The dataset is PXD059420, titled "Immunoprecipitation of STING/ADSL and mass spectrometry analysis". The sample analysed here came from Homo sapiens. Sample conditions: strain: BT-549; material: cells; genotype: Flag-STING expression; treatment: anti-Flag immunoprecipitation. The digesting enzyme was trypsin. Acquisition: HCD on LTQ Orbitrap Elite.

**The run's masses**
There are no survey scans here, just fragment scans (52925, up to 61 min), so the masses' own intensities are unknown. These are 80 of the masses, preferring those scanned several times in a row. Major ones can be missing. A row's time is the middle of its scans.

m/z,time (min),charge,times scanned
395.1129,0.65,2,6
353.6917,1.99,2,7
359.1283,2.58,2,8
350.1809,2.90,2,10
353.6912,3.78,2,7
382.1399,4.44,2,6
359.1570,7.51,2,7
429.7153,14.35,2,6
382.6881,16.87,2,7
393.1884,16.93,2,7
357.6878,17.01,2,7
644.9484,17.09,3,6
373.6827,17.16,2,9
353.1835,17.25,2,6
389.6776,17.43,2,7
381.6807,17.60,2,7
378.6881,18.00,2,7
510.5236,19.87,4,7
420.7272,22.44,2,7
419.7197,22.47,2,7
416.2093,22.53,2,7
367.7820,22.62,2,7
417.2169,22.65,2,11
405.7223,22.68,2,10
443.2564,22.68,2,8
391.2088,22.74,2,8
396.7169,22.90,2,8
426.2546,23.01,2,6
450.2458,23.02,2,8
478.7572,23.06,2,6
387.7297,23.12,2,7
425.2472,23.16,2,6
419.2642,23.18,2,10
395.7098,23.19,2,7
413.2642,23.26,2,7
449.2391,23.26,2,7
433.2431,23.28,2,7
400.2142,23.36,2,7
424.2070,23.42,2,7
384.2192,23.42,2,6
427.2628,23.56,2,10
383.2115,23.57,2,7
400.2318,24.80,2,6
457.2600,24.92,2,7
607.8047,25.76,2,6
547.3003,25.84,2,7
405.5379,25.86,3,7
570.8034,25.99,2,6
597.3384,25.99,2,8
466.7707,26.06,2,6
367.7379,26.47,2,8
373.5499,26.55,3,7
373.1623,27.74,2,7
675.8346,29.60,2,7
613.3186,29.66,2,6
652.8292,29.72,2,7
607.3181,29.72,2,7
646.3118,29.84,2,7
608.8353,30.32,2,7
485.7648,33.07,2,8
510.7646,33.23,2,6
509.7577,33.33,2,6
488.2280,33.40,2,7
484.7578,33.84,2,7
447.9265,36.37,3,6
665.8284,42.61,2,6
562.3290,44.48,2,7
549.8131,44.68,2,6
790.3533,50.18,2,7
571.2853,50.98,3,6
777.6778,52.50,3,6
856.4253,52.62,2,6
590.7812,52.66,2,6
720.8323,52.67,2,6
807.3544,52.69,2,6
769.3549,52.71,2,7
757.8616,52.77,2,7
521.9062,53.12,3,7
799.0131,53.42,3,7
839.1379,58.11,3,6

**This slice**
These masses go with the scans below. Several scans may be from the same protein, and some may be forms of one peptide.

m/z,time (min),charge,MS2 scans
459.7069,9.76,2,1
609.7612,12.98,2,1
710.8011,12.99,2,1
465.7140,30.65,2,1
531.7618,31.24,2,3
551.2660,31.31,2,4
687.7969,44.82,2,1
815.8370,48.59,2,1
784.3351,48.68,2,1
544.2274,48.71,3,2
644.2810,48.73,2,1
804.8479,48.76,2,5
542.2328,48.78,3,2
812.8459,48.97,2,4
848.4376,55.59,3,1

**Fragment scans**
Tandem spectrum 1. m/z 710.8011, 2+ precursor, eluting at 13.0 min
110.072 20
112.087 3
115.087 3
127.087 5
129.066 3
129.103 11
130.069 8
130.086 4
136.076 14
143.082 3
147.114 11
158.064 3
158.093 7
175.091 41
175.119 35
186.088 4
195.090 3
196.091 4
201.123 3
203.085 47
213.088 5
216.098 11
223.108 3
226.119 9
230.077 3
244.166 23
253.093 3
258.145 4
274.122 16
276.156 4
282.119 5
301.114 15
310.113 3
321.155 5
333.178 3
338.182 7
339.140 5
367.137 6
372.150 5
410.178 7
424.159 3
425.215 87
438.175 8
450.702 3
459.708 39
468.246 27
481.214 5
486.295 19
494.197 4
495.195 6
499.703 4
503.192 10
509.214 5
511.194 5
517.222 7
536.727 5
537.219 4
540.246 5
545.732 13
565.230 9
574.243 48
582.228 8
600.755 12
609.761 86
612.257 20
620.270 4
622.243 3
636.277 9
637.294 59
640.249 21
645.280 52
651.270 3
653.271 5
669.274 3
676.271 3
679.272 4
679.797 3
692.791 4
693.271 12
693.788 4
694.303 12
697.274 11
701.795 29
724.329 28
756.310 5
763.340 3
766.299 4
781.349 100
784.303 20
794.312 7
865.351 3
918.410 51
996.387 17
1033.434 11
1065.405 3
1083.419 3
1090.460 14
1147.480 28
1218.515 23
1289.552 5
Ion assignments:
m/z 110.072: imm. H
m/z 112.087: imm. R-NH3
m/z 115.087: int. AA-CO
m/z 129.066: int. AG
m/z 136.076: imm. Y
m/z 143.082: int. AA
m/z 158.093: y1-NH3
m/z 175.091: a2
m/z 175.119: y1
m/z 186.088: int. AGG
m/z 195.090: int. HG
m/z 203.085: b2
m/z 213.088: int. PD
m/z 230.077: int. GGD
m/z 253.093: int. DH
m/z 274.122: b3
m/z 282.119: int. HGS
m/z 301.114: int. AGGD
m/z 310.113: int. GDH
m/z 321.155: y2-NH3
m/z 338.182: y2
m/z 367.137: int. GGDH
m/z 425.215: y3
m/z 450.702: y8-H2O^2
m/z 459.708: y8^2
m/z 503.192: b6
m/z 517.222: y9^2
m/z 536.727: y10-H2O^2
m/z 537.219: y10-NH3^2
m/z 540.246: y4
m/z 545.732: y10^2
m/z 574.243: y11^2
m/z 600.755: y12-H2O^2
m/z 609.761: y12^2
m/z 612.257: a7
m/z 620.270: y5-NH3
m/z 622.243: b7-H2O
m/z 636.277: y13-H2O^2
m/z 637.294: y5
m/z 640.249: b7
m/z 645.280: y13^2
m/z 669.274: a8
m/z 697.274: b8
m/z 701.795: p-H2O^2
m/z 724.329: y6
m/z 756.310: a9
m/z 763.340: y7-H2O
m/z 766.299: b9-H2O
m/z 781.349: y7
m/z 784.303: b9
m/z 918.410: y8
m/z 996.387: b11
m/z 1033.434: y9
m/z 1065.405: b12-H2O
m/z 1083.419: b12
m/z 1090.460: y10
m/z 1147.480: y11
m/z 1218.515: y12
m/z 1289.552: y13
Sequence: MAAGGDHGSPDSYR - 99%
Source protein: Adenylosuccinate lyase (ADSL, P30566)

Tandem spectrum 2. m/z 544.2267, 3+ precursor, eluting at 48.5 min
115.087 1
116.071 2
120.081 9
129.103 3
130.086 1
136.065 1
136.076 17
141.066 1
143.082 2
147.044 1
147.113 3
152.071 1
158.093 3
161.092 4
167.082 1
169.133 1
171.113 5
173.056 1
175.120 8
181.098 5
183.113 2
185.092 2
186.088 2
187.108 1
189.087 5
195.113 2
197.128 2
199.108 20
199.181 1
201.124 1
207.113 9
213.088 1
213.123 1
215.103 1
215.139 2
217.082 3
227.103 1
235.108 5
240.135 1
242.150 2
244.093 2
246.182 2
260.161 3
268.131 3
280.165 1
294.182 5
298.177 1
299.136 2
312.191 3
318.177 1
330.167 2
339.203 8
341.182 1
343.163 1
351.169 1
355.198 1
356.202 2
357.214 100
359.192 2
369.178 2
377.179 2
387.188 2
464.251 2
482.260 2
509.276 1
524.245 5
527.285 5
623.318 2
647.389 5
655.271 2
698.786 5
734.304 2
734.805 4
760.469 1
Ion assignments:
m/z 120.081: imm. F
m/z 136.076: imm. Y
m/z 158.093: y1-NH3
m/z 175.120: y1
m/z 207.113: a2
m/z 235.108: b2
m/z 377.179: y3
m/z 524.245: y4
m/z 623.318: y5
m/z 655.271: y10^2
m/z 698.786: y11^2
m/z 734.304: y12^2
m/z 734.805: y12^2 M+1
Sequence: YASPEMC[Carbamidomethyl]FVFSDR with a sodium ion in place of a proton (+21.982 Da); the site is not settled - 75%
Source protein: Adenylosuccinate lyase (ADSL, P30566), if the peptide is right

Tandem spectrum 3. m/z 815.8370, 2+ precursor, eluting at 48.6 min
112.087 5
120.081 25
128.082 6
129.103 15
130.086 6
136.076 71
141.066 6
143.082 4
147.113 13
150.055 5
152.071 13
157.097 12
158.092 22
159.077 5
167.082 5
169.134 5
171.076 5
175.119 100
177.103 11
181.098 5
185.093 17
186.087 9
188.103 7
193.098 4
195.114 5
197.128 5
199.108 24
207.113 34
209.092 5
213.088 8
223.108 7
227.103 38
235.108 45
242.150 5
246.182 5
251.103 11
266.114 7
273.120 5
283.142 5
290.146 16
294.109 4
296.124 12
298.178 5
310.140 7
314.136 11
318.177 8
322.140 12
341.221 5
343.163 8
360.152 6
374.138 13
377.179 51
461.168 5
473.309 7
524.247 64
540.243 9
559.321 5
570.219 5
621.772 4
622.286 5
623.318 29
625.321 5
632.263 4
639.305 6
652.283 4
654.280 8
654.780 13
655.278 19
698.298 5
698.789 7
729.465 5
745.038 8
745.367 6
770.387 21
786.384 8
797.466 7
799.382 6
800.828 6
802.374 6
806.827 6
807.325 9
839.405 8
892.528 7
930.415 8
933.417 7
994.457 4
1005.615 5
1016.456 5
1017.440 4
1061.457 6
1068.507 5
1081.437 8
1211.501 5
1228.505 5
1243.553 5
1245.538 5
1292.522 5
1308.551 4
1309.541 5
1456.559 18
Ion assignments:
m/z 112.087: imm. R-NH3
m/z 120.081: imm. F
m/z 136.076: imm. Y
m/z 141.066: int. AS-H2O
m/z 157.097: int. SP-CO
m/z 158.092: y1-NH3
m/z 159.077: int. AS
m/z 167.082: int. SP-H2O
m/z 175.119: y1
m/z 185.093: int. SP
m/z 207.113: a2
m/z 235.108: b2
m/z 273.120: y2-NH3
m/z 290.146: y2
m/z 322.140: b3
m/z 360.152: y3-NH3
m/z 377.179: y3
m/z 524.247: y4
m/z 570.219: b5
m/z 623.318: y5
m/z 655.278: y10^2
m/z 698.789: y11^2
m/z 770.387: y6
m/z 806.827: p-H2O^2
m/z 807.325: p-NH3^2
m/z 930.415: y7
m/z 1061.457: y8
m/z 1292.522: y10-NH3
m/z 1309.541: y10
m/z 1456.559: b12
Sequence: YASPEMC[Carbamidomethyl]FVFSDR plus a sodium ion in place of a proton (+21.982 Da), site not determined - 90%
Source protein: Adenylosuccinate lyase (ADSL, P30566)

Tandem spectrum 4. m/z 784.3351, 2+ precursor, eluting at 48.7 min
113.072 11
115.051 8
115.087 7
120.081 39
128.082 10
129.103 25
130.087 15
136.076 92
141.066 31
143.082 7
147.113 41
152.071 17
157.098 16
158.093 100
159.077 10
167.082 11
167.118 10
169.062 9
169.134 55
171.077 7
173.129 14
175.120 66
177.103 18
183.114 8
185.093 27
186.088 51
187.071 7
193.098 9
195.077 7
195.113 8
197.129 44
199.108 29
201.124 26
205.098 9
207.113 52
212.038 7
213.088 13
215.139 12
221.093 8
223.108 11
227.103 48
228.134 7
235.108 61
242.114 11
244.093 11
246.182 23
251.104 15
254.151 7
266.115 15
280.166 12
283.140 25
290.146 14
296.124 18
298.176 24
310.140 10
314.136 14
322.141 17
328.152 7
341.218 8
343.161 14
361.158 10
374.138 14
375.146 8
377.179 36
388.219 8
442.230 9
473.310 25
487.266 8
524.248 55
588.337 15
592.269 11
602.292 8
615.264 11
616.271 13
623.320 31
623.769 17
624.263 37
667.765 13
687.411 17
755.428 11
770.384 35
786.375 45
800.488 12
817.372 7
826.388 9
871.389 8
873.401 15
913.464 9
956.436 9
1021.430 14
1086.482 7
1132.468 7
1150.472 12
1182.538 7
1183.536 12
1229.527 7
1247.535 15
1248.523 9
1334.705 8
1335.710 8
Against scan 3, the neutral mass is about 63.00 Da lighter. Shared peaks include scan 3's b2, b3, y1, y2, y3, y4, y5 and y6. Moved by the same mass, divided by the ion's charge: that scan's y10^2 to 623.769.
Ion assignments:
m/z 120.081: imm. F
m/z 136.076: imm. Y
m/z 158.093: y1-NH3
m/z 175.120: y1
m/z 207.113: a2
m/z 235.108: b2
m/z 290.146: y2
m/z 296.124: int. SPE-H2O
m/z 314.136: int. SPE
m/z 322.141: b3
m/z 374.138: int. PEM[Oxidation]
m/z 377.179: y3
m/z 524.248: y4
m/z 623.320: y5
m/z 623.769: y10^2
m/z 770.384: y6
m/z 873.401: y7
m/z 956.436: y8-CH4SO
Sequence: YASPEM[Oxidation]CFVFSDR - 90% / YASP[Oxidation]EMCFVFSDR - 10%
Source protein: Adenylosuccinate lyase (ADSL, P30566)

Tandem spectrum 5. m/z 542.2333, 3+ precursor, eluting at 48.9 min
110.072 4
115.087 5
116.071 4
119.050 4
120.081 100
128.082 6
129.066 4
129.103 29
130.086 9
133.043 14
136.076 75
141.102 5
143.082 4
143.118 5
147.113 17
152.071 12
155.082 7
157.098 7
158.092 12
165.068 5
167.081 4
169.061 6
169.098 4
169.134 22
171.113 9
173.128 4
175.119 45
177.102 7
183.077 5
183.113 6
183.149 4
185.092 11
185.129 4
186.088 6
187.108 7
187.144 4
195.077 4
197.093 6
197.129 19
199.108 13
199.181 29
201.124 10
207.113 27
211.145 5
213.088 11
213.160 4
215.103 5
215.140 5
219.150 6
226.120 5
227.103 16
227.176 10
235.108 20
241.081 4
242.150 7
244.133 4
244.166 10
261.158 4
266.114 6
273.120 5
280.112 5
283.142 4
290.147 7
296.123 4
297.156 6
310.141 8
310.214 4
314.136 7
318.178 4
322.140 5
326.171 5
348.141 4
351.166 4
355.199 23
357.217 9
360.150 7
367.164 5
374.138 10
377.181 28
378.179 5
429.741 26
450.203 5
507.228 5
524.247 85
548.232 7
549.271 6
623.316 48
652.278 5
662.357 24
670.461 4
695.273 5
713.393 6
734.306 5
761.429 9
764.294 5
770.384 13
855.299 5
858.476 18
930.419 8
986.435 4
Compared with scan 4, the neutral mass is about 57.02 Da heavier. Recurring here: scan 4's b2, b3, y1, y2, y3, y4, y5 and y6. Shifted by that mass, divided by the ion's charge: scan 4's y7 to 930.419, y10^2 to 652.278.
Ion assignments:
m/z 120.081: imm. F
m/z 133.043: imm. C(cam)
m/z 136.076: imm. Y
m/z 157.098: int. SP-CO
m/z 158.092: y1-NH3
m/z 167.081: int. SP-H2O
m/z 175.119: y1
m/z 185.092: int. SP
m/z 199.108: int. PE-CO
m/z 207.113: a2
m/z 227.103: int. PE
m/z 235.108: b2
m/z 273.120: y2-NH3
m/z 290.147: y2
m/z 296.123: int. SPE-H2O
m/z 314.136: int. SPE
m/z 322.140: b3
m/z 360.150: y3-NH3
m/z 374.138: int. PEM[Oxidation]
m/z 377.181: y3
m/z 524.247: y4
m/z 548.232: b5
m/z 623.316: y5
m/z 652.278: y10^2
m/z 695.273: b6
m/z 770.384: y6
m/z 855.299: b7
m/z 930.419: y7
Sequence: YASPEM[Oxidation]C[Carbamidomethyl]FVFSDR - 99%
Source protein: Adenylosuccinate lyase (ADSL, P30566)

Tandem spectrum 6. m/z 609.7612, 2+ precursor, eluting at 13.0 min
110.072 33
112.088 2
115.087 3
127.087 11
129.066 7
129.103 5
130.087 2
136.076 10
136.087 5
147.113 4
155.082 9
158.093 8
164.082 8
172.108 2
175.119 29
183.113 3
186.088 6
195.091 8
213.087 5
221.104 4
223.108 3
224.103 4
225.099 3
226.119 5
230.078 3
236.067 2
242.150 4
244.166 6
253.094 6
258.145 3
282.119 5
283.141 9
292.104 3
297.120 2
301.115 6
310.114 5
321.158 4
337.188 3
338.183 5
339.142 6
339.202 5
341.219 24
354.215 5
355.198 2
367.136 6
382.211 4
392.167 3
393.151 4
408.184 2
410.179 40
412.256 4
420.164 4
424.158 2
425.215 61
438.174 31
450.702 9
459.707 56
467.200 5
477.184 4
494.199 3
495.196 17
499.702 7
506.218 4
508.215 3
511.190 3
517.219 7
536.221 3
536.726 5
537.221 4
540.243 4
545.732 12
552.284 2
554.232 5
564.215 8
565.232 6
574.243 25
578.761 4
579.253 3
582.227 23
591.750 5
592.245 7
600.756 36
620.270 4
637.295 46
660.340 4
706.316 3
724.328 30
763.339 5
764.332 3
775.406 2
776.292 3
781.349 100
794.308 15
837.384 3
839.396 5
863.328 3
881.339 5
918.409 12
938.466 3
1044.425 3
Against scan 1, the neutral mass is about 202.08 Da lighter. The peaks in common include scan 1's y5, y6, y7, y8, y8^2, y9^2, y10^2 and y11^2. Shifted by that mass: that scan's b6 to 301.115 (b4 here), b7 to 438.174 (b5 here), b8 to 495.196 (b6 here), b9 to 582.227 (b7 here), b11 to 794.308 (b9 here).
Ion assignments:
m/z 110.072: imm. H
m/z 112.088: imm. R-NH3
m/z 129.066: b2
m/z 136.076: imm. Y
m/z 158.093: a3
m/z 175.119: y1
m/z 186.088: b3
m/z 213.087: int. PD
m/z 225.099: int. DH-CO
m/z 230.078: int. GGD
m/z 253.094: int. DH
m/z 282.119: int. HGS
m/z 301.115: b4
m/z 310.114: int. GDH
m/z 321.158: y2-NH3
m/z 338.183: y2
m/z 367.136: int. GGDH
m/z 408.184: y3-NH3
m/z 410.179: a5
m/z 420.164: b5-H2O
m/z 425.215: y3
m/z 438.174: b5
m/z 450.702: y8-H2O^2
m/z 459.707: y8^2
m/z 467.200: a6
m/z 477.184: b6-H2O
m/z 495.196: b6
m/z 508.215: y9-H2O^2
m/z 517.219: y9^2
m/z 536.726: y10-H2O^2
m/z 537.221: y10-NH3^2
m/z 540.243: y4
m/z 545.732: y10^2
m/z 554.232: a7
m/z 564.215: b7-H2O
m/z 574.243: y11^2
m/z 582.227: b7
m/z 600.756: p-H2O^2
m/z 620.270: y5-NH3
m/z 637.295: y5
m/z 706.316: y6-H2O
m/z 724.328: y6
m/z 763.339: y7-H2O
m/z 776.292: b9-H2O
m/z 781.349: y7
m/z 794.308: b9
m/z 863.328: b10-H2O
m/z 881.339: b10
m/z 918.409: y8
Sequence: AGGDHGSPDSYR - 99%
Source protein: Adenylosuccinate lyase (ADSL, P30566)

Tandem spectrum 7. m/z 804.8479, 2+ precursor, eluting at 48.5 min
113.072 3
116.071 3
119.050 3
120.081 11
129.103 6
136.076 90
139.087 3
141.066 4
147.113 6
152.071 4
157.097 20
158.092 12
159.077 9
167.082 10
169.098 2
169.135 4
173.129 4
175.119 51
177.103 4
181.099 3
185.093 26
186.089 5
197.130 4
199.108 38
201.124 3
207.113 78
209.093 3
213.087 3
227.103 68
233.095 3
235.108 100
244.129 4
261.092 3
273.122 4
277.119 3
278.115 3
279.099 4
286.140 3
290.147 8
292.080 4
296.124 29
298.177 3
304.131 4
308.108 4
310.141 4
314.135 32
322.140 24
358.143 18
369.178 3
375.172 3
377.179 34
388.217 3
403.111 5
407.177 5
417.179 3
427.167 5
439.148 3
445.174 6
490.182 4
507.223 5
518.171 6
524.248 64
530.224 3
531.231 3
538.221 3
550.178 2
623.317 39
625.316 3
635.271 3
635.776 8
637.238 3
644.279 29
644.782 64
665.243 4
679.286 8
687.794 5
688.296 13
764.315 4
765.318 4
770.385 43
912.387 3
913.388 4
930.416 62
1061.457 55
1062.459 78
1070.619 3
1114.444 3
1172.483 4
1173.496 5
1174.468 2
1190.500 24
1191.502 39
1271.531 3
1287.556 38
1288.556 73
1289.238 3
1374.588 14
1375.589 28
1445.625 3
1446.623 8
Relative to scan 5, this peptide measures about 16.00 Da lighter. Recurring here: that scan's b3, y1, y2, y3, y4, y5, y6 and y7. Moved by the same mass, divided by the ion's charge: scan 5's y10^2 to 644.279.
Ion assignments:
m/z 120.081: imm. F
m/z 136.076: imm. Y
m/z 141.066: int. AS-H2O
m/z 157.097: int. SP-CO
m/z 158.092: y1-NH3
m/z 159.077: int. AS
m/z 167.082: int. SP-H2O
m/z 175.119: y1
m/z 185.093: int. SP
m/z 199.108: int. PE-CO
m/z 207.113: a2
m/z 209.093: int. PE-H2O
m/z 227.103: int. PE
m/z 233.095: int. EM-CO
m/z 235.108: b2
m/z 261.092: int. EM
m/z 273.122: y2-NH3
m/z 290.147: y2
m/z 292.080: int. MC[Carbamidomethyl]
m/z 296.124: int. SPE-H2O
m/z 304.131: b3-H2O
m/z 308.108: int. C[Carbamidomethyl]F
m/z 314.135: int. SPE
m/z 322.140: b3
m/z 358.143: int. PEM
m/z 377.179: y3
m/z 407.177: int. C[Carbamidomethyl]FV
m/z 439.148: int. MC[Carbamidomethyl]F
m/z 445.174: int. SPEM
m/z 507.223: y4-NH3
m/z 518.171: int. PEMC[Carbamidomethyl]
m/z 524.248: y4
m/z 530.224: b5-H2O
m/z 531.231: y8^2
m/z 623.317: y5
m/z 635.271: y10-H2O^2
m/z 644.279: y10^2
m/z 665.243: int. PEMC[Carbamidomethyl]F
m/z 687.794: y11^2
m/z 764.315: int. PEMC[Carbamidomethyl]FV
m/z 770.385: y6
m/z 913.388: y7-NH3
m/z 930.416: y7
m/z 1061.457: y8
m/z 1172.483: y9-H2O
m/z 1173.496: y9-H2O M+1
m/z 1190.500: y9
m/z 1287.556: y10
m/z 1374.588: y11
m/z 1445.625: y12
Sequence: YASPEMC[Carbamidomethyl]FVFSDR - 99%
Source protein: Adenylosuccinate lyase (ADSL, P30566)

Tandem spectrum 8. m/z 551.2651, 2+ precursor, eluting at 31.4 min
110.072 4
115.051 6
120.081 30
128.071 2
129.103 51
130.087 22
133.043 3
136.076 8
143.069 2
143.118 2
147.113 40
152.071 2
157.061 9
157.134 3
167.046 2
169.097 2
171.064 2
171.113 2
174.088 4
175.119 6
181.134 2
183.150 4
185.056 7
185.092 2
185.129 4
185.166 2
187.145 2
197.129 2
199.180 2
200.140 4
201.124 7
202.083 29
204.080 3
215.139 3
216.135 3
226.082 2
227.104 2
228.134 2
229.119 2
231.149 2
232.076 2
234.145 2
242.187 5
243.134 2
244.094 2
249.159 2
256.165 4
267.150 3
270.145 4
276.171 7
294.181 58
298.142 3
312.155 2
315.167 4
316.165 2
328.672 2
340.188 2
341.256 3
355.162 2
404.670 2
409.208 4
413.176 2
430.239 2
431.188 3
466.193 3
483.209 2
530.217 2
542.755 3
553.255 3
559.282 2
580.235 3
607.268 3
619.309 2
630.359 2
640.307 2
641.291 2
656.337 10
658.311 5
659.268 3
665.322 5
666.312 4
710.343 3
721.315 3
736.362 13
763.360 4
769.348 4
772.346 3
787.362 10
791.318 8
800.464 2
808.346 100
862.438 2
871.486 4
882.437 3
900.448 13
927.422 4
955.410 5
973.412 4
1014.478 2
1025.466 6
Ion assignments:
m/z 120.081: imm. F
m/z 129.103: y1-H2O
m/z 130.087: y1-NH3
m/z 147.113: y1
m/z 174.088: a2
m/z 185.056: b2-NH3
m/z 200.140: int. NL-CO
m/z 201.124: int. ID-CO
m/z 202.083: b2
m/z 228.134: int. NL
m/z 229.119: int. ID
m/z 276.171: y2-H2O
m/z 294.181: y2
m/z 298.142: b3-NH3
m/z 315.167: b3
m/z 409.208: y3
m/z 466.193: b4
m/z 542.755: p-NH3^2
m/z 580.235: b5
m/z 619.309: y5-NH3
m/z 769.348: y6-H2O
m/z 787.362: y6
m/z 791.318: b7-NH3
m/z 808.346: b7
m/z 882.437: y7-H2O
m/z 900.448: y7
m/z 927.422: a8
m/z 955.410: b8
Sequence: SNLENIDFK, carrying a sodium ion in place of a proton (+21.982 Da) at an undetermined site - 90%
Source protein: Adenylosuccinate lyase (ADSL, P30566)

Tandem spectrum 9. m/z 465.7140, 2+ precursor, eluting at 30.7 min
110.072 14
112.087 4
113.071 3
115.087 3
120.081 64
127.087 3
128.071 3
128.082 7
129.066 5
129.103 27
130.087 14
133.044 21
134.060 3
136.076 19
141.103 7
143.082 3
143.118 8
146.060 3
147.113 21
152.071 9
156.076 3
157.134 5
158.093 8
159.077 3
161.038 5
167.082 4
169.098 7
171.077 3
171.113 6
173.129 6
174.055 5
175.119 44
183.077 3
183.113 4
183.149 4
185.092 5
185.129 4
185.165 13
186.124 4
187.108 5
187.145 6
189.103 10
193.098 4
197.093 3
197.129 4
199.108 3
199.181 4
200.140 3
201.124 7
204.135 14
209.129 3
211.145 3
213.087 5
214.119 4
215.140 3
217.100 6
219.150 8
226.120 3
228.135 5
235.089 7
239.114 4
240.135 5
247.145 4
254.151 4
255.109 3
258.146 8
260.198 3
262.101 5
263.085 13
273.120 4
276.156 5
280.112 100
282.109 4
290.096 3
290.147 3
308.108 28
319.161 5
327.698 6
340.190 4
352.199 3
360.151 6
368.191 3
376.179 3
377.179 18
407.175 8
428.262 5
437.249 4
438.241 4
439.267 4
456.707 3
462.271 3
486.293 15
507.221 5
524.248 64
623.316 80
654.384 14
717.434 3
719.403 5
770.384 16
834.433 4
Against scan 7, this peptide measures about 678.27 Da lighter. Shared peaks include that scan's y1, y2, y3, y4, y5 and y6.
Ion assignments:
m/z 112.087: imm. R-NH3
m/z 120.081: imm. F
m/z 133.044: a1
m/z 158.093: y1-NH3
m/z 175.119: y1
m/z 219.150: int. FV-CO
m/z 247.145: int. FV
m/z 273.120: y2-NH3
m/z 280.112: a2
m/z 290.096: b2-H2O
m/z 290.147: y2
m/z 308.108: b2
m/z 360.151: y3-NH3
m/z 377.179: y3
m/z 407.175: b3
m/z 456.707: p-H2O^2
m/z 507.221: y4-NH3
m/z 524.248: y4
m/z 623.316: y5
m/z 770.384: y6
Sequence: C[Carbamidomethyl]FVFSDR - 99%
Source protein: Adenylosuccinate lyase (ADSL, P30566)

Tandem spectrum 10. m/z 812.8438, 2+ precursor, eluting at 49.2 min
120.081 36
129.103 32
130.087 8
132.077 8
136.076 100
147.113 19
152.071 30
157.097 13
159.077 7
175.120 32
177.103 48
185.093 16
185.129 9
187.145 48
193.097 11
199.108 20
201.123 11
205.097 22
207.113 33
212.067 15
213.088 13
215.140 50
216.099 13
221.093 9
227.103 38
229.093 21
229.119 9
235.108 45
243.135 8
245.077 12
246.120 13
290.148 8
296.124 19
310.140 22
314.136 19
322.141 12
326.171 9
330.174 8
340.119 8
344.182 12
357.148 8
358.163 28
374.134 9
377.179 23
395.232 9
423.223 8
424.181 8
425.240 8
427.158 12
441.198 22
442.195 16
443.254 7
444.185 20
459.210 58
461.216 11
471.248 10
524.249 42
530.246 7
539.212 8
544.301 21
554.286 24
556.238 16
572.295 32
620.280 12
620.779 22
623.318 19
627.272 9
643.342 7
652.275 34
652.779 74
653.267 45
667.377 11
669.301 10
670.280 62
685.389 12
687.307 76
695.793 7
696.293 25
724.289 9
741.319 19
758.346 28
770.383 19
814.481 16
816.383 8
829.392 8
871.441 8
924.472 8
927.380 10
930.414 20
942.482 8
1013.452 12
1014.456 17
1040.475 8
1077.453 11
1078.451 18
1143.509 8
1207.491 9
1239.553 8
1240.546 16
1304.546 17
The same neutral mass as scan 5, in a different charge state and at about the same time. Recurring here: that scan's y1, y2, y3, y4, y5, y6, y7 and y10^2.
Ion assignments:
m/z 120.081: imm. F
m/z 136.076: imm. Y
m/z 175.120: y1
m/z 207.113: a2
m/z 235.108: b2
m/z 290.148: y2
m/z 296.124: int. SPE-H2O
m/z 314.136: int. SPE
m/z 322.141: b3
m/z 377.179: y3
m/z 524.249: y4
m/z 620.280: y10-CH4SO^2
m/z 623.318: y5
m/z 652.275: y10^2
m/z 695.793: y11^2
m/z 770.383: y6
m/z 930.414: y7
m/z 1013.452: y8-CH4SO
m/z 1077.453: y8
m/z 1239.553: y10-CH4SO
Sequence: YASPEM[Oxidation]C[Carbamidomethyl]FVFSDR - 99%
Source protein: Adenylosuccinate lyase (ADSL, P30566)

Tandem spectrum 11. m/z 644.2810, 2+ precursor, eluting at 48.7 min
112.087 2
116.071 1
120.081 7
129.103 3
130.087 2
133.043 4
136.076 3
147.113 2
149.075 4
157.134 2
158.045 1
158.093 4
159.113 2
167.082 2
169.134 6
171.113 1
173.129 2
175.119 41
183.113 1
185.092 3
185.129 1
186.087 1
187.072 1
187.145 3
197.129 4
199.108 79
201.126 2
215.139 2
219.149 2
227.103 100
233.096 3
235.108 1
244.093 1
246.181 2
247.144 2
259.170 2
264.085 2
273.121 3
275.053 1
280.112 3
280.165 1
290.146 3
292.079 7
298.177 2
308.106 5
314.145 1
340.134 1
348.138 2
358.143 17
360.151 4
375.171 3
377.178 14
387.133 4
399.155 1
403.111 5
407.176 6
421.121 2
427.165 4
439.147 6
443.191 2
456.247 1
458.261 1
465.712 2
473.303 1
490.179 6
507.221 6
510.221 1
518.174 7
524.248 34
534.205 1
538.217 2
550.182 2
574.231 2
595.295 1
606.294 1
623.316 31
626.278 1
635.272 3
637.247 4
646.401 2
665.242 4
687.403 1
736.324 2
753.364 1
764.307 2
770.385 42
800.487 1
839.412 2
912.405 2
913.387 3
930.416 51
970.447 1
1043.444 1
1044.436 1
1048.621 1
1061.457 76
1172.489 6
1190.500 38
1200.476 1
Relative to scan 7, this peptide measures about 321.13 Da lighter. Shared peaks include that scan's y2, y3, y4, y5, y6, y7, y8 and y9.
Ion assignments:
m/z 112.087: imm. R-NH3
m/z 120.081: imm. F
m/z 133.043: imm. C(cam)
m/z 158.093: y1-NH3
m/z 175.119: y1
m/z 199.108: a2
m/z 219.149: int. FV-CO
m/z 227.103: b2
m/z 235.108: int. FS
m/z 247.144: int. FV
m/z 264.085: int. MC[Carbamidomethyl]-CO
m/z 273.121: y2-NH3
m/z 280.112: int. C[Carbamidomethyl]F-CO
m/z 290.146: y2
m/z 292.079: int. MC[Carbamidomethyl]
m/z 308.106: int. C[Carbamidomethyl]F
m/z 340.134: b3-H2O
m/z 358.143: b3
m/z 360.151: y3-NH3
m/z 377.178: y3
m/z 403.111: int. EMC[Carbamidomethyl]-H2O
m/z 407.176: int. C[Carbamidomethyl]FV
m/z 421.121: int. EMC[Carbamidomethyl]
m/z 439.147: int. MC[Carbamidomethyl]F
m/z 465.712: y7^2
m/z 490.179: a4
m/z 507.221: y4-NH3
m/z 518.174: b4
m/z 524.248: y4
m/z 538.217: int. MC[Carbamidomethyl]FV
m/z 606.294: y5-NH3
m/z 623.316: y5
m/z 635.272: p-H2O^2
m/z 637.247: a5
m/z 665.242: b5
m/z 753.364: y6-NH3
m/z 764.307: b6
m/z 770.385: y6
m/z 912.405: y7-H2O
m/z 913.387: y7-NH3
m/z 930.416: y7
m/z 1043.444: y8-H2O
m/z 1044.436: y8-NH3
m/z 1061.457: y8
m/z 1172.489: y9-H2O
m/z 1190.500: y9
Sequence: PEMC[Carbamidomethyl]FVFSDR - 99%
Source protein: Adenylosuccinate lyase (ADSL, P30566)

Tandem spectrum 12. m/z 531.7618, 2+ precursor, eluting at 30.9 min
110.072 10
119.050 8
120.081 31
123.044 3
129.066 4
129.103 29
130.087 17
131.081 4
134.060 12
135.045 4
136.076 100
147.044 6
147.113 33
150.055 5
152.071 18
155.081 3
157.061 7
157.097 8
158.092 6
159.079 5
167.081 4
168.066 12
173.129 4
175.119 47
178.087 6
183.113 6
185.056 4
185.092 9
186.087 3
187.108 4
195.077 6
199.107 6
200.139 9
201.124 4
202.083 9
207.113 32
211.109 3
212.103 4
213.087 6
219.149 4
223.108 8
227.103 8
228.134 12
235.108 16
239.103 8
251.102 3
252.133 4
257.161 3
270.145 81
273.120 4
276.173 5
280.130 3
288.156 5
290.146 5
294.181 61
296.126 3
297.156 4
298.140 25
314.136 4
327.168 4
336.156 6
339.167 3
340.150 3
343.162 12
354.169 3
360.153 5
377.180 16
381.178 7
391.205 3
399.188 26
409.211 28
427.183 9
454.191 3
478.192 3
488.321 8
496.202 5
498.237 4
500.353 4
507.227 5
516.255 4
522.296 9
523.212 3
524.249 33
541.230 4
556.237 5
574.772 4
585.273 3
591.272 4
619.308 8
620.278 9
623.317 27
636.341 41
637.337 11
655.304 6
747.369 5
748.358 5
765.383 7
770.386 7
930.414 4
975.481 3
Relative to scan 8, the neutral mass is about 39.01 Da lighter. Recurring here: that scan's y1, y2 and y3. Shifted by that mass: that scan's b4 to 427.183, b5 to 541.230.
Ion assignments:
m/z 120.081: imm. F
m/z 129.103: y1-H2O
m/z 130.087: y1-NH3
m/z 147.113: y1
m/z 157.061: a2
m/z 185.056: b2
m/z 270.145: a3
m/z 276.173: y2-H2O
m/z 280.130: b3-H2O
m/z 294.181: y2
m/z 298.140: b3
m/z 340.150: int. N[Ammonia-loss]LE
m/z 343.162: int. NID
m/z 391.205: y3-H2O
m/z 399.188: a4
m/z 409.211: y3
m/z 427.183: b4
m/z 454.191: int. N[Ammonia-loss]LEN
m/z 522.296: y4
m/z 523.212: b5-H2O
m/z 541.230: b5
m/z 619.308: y5-NH3
m/z 636.341: y5
m/z 747.369: y6-H2O
m/z 748.358: y6-NH3
m/z 765.383: y6
m/z 975.481: y8
Sequence: SN[Ammonia-loss]LENIDFK - 55%
Source protein: Adenylosuccinate lyase (ADSL, P30566), if the peptide is right

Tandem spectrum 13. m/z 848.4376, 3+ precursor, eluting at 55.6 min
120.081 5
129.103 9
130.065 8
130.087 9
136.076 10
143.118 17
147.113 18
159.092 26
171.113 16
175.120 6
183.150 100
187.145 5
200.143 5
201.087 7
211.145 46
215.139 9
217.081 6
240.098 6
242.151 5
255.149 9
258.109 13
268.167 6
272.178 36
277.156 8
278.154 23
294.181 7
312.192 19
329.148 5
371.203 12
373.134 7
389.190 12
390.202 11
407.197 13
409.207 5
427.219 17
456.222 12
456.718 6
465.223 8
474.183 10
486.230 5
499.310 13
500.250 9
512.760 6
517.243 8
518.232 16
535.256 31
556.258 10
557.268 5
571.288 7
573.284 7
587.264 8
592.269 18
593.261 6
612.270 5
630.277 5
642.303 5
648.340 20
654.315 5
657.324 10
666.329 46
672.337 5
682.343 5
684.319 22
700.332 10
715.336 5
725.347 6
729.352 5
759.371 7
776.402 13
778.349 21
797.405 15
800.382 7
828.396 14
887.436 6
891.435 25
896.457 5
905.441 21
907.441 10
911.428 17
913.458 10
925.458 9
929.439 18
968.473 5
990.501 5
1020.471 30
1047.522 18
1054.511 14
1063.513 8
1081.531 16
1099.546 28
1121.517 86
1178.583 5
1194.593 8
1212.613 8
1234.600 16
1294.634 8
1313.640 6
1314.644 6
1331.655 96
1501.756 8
Ion assignments:
m/z 129.103: y1-H2O
m/z 130.087: y1-NH3
m/z 143.118: int. LG-CO
m/z 147.113: y1
m/z 159.092: imm. W
m/z 171.113: int. LG
m/z 183.150: int. LP-CO
m/z 187.145: int. TL-CO
m/z 201.087: int. AE
m/z 211.145: int. LP
m/z 215.139: int. TL
m/z 217.081: int. TD
m/z 240.098: int. EQ-H2O
m/z 242.151: int. QI
m/z 258.109: int. EQ
m/z 268.167: int. GLP
m/z 272.178: a2
m/z 278.154: y2
m/z 294.181: int. PIT-H2O
m/z 312.192: int. PIT
m/z 329.148: int. AEQ
m/z 373.134: int. DEQ
m/z 389.190: y3-H2O
m/z 407.197: y3
m/z 427.219: int. PITD
m/z 474.183: int. TDEQ
m/z 500.250: b4
m/z 517.243: y4-H2O
m/z 518.232: y4-NH3
m/z 535.256: y4
m/z 571.288: b5
m/z 648.340: y5
m/z 657.324: y11-H2O^2
m/z 666.329: y11^2
m/z 672.337: a6
m/z 684.319: int. PITDEQ
m/z 700.332: b6
m/z 759.371: y6-NH3
m/z 776.402: y6
m/z 828.396: b7
m/z 887.436: y7-H2O
m/z 905.441: y7
m/z 911.428: b8-H2O
m/z 929.439: b8
m/z 1020.471: y8
m/z 1081.531: b10-H2O
m/z 1099.546: b10
m/z 1121.517: y9
m/z 1234.600: y10
m/z 1313.640: y11-H2O
m/z 1314.644: y11-H2O M+1
m/z 1331.655: y11
m/z 1501.756: y13
Sequence: WLAEAEQTLGLPITDEQIQEMK - 90%
Source protein: Adenylosuccinate lyase (ADSL, P30566)

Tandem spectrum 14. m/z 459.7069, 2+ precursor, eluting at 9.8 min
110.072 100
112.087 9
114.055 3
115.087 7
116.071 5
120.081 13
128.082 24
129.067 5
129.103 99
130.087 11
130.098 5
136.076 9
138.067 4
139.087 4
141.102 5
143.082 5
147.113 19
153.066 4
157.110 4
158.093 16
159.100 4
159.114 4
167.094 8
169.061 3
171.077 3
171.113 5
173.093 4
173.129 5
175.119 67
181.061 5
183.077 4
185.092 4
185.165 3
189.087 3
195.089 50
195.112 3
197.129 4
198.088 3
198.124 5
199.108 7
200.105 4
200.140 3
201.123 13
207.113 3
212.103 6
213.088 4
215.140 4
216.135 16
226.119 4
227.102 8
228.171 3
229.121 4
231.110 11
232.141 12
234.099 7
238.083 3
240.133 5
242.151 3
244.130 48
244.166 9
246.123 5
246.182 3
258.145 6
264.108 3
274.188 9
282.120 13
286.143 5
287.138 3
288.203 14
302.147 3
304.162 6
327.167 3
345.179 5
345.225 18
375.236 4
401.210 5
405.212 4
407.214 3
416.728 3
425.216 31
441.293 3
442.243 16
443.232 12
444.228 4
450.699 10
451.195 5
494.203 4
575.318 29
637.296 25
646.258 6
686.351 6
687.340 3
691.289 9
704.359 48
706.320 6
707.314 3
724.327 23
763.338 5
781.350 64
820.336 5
Against scan 6, this peptide measures about 300.11 Da lighter. The peaks in common include that scan's y1, y3, y5, y6 and y7. Shifted by that mass: scan 6's b6 to 195.089 (b2 here), b7 to 282.120 (b3 here), b9 to 494.203 (b5 here).
Ion assignments:
m/z 110.072: imm. H
m/z 112.087: imm. R-NH3
m/z 136.076: imm. Y
m/z 157.110: y1-H2O
m/z 158.093: y1-NH3
m/z 167.094: a2
m/z 175.119: y1
m/z 195.089: b2
m/z 264.108: b3-H2O
m/z 282.120: b3
m/z 425.216: y3
m/z 450.699: p-H2O^2
m/z 451.195: p-NH3^2
m/z 494.203: b5
m/z 637.296: y5
m/z 706.320: y6-H2O
m/z 724.327: y6
m/z 763.338: y7-H2O
m/z 781.350: y7
Sequence: HGSPDSYR - 98%
Source protein: Adenylosuccinate lyase (ADSL, P30566)

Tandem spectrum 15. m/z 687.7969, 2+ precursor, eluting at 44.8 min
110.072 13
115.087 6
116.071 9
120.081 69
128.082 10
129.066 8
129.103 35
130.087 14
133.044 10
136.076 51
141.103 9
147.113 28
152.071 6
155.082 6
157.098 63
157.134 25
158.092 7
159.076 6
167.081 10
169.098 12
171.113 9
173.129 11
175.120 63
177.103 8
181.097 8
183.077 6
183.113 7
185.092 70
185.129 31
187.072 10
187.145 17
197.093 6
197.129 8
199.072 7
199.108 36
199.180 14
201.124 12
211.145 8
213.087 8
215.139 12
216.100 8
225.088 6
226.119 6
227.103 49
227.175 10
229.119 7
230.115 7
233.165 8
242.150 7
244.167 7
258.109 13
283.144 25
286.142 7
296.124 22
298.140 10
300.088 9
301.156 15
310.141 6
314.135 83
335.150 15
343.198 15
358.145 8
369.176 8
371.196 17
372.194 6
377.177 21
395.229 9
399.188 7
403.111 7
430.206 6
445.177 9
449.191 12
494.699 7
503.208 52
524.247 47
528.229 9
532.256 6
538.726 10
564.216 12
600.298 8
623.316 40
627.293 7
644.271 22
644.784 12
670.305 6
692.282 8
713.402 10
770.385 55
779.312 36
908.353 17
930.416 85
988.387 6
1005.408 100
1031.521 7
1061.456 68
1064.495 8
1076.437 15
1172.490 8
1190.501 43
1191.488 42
Against scan 11, this peptide measures about 87.03 Da heavier. The peaks in common include scan 11's y1, y3, y4, y5, y6, y7, y8 and y9. Moved by the same mass: scan 11's b2 to 314.135 (b3 here), b3 to 445.177 (b4 here).
Ion assignments:
m/z 120.081: imm. F
m/z 133.044: imm. C(cam)
m/z 157.098: a2
m/z 158.092: y1-NH3
m/z 167.081: b2-H2O
m/z 175.120: y1
m/z 185.092: b2
m/z 199.108: int. PE-CO
m/z 227.103: int. PE
m/z 286.142: a3
m/z 296.124: b3-H2O
m/z 314.135: b3
m/z 358.145: int. PEM
m/z 377.177: y3
m/z 445.177: b4
m/z 524.247: y4
m/z 623.316: y5
m/z 770.385: y6
m/z 930.416: y7
m/z 1061.456: y8
m/z 1172.490: y9-H2O
m/z 1190.501: y9
Sequence: SPEMC[Carbamidomethyl]FVFSDR - 99%
Source protein: Adenylosuccinate lyase (ADSL, P30566)

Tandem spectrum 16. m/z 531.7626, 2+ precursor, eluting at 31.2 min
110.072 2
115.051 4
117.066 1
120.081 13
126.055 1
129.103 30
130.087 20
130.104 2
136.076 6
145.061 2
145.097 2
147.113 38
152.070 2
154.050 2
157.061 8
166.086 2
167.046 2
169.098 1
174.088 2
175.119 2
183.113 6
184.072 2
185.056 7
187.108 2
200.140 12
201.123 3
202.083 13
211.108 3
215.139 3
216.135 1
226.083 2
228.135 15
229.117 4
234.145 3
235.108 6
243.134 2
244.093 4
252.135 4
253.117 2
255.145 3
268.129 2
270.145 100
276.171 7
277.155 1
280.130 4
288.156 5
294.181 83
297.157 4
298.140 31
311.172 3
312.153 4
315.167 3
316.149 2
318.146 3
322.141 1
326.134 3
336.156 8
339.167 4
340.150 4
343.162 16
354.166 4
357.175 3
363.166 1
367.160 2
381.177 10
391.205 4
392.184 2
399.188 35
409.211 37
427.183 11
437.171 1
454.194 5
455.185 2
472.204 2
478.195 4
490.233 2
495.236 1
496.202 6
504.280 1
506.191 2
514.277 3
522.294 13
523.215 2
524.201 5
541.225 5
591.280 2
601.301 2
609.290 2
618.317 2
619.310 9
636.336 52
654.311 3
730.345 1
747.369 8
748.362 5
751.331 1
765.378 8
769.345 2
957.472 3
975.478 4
Ion assignments: no assignments
Sequence: no peptide assigned

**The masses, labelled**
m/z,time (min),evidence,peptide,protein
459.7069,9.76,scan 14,HGSPDSYR,ADSL
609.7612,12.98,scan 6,AGGDHGSPDSYR,ADSL
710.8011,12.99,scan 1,MAAGGDHGSPDSYR,ADSL
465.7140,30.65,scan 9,C[Carbamidomethyl]FVFSDR,ADSL
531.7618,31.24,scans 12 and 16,SN[Ammonia-loss]LENIDFK (uncertain),"ADSL, if the peptide is right"
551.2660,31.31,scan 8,"SNLENIDFK and a sodium ion in place of a proton (+21.982 Da), position not fixed by the fragments",ADSL
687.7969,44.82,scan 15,SPEMC[Carbamidomethyl]FVFSDR,ADSL
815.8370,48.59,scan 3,"YASPEMC[Carbamidomethyl]FVFSDR, carrying a sodium ion in place of a proton (+21.982 Da) at an undetermined site",ADSL
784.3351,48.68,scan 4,YASPEM[Oxidation]CFVFSDR (site uncertain),ADSL
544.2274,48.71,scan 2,YASPEMC[Carbamidomethyl]FVFSDR with a sodium ion in place of a proton (+21.982 Da) (unlocalised) (uncertain),"ADSL, if the peptide is right"
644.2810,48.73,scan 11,PEMC[Carbamidomethyl]FVFSDR,ADSL
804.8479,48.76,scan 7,YASPEMC[Carbamidomethyl]FVFSDR,ADSL
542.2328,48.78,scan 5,YASPEM[Oxidation]C[Carbamidomethyl]FVFSDR,ADSL
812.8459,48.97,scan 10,YASPEM[Oxidation]C[Carbamidomethyl]FVFSDR,ADSL
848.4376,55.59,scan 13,WLAEAEQTLGLPITDEQIQEMK,ADSL

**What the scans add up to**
- Scans 1, 3, 4, 5, 6, 7, 8, 9, 10, 11, 13, 14 and 15: 9 peptides of Adenylosuccinate lyase (ADSL, P30566). These scans cover residues 1-14, 21-33 and 45-75 of its 484 residues. Scans 2 and 12 may belong here too.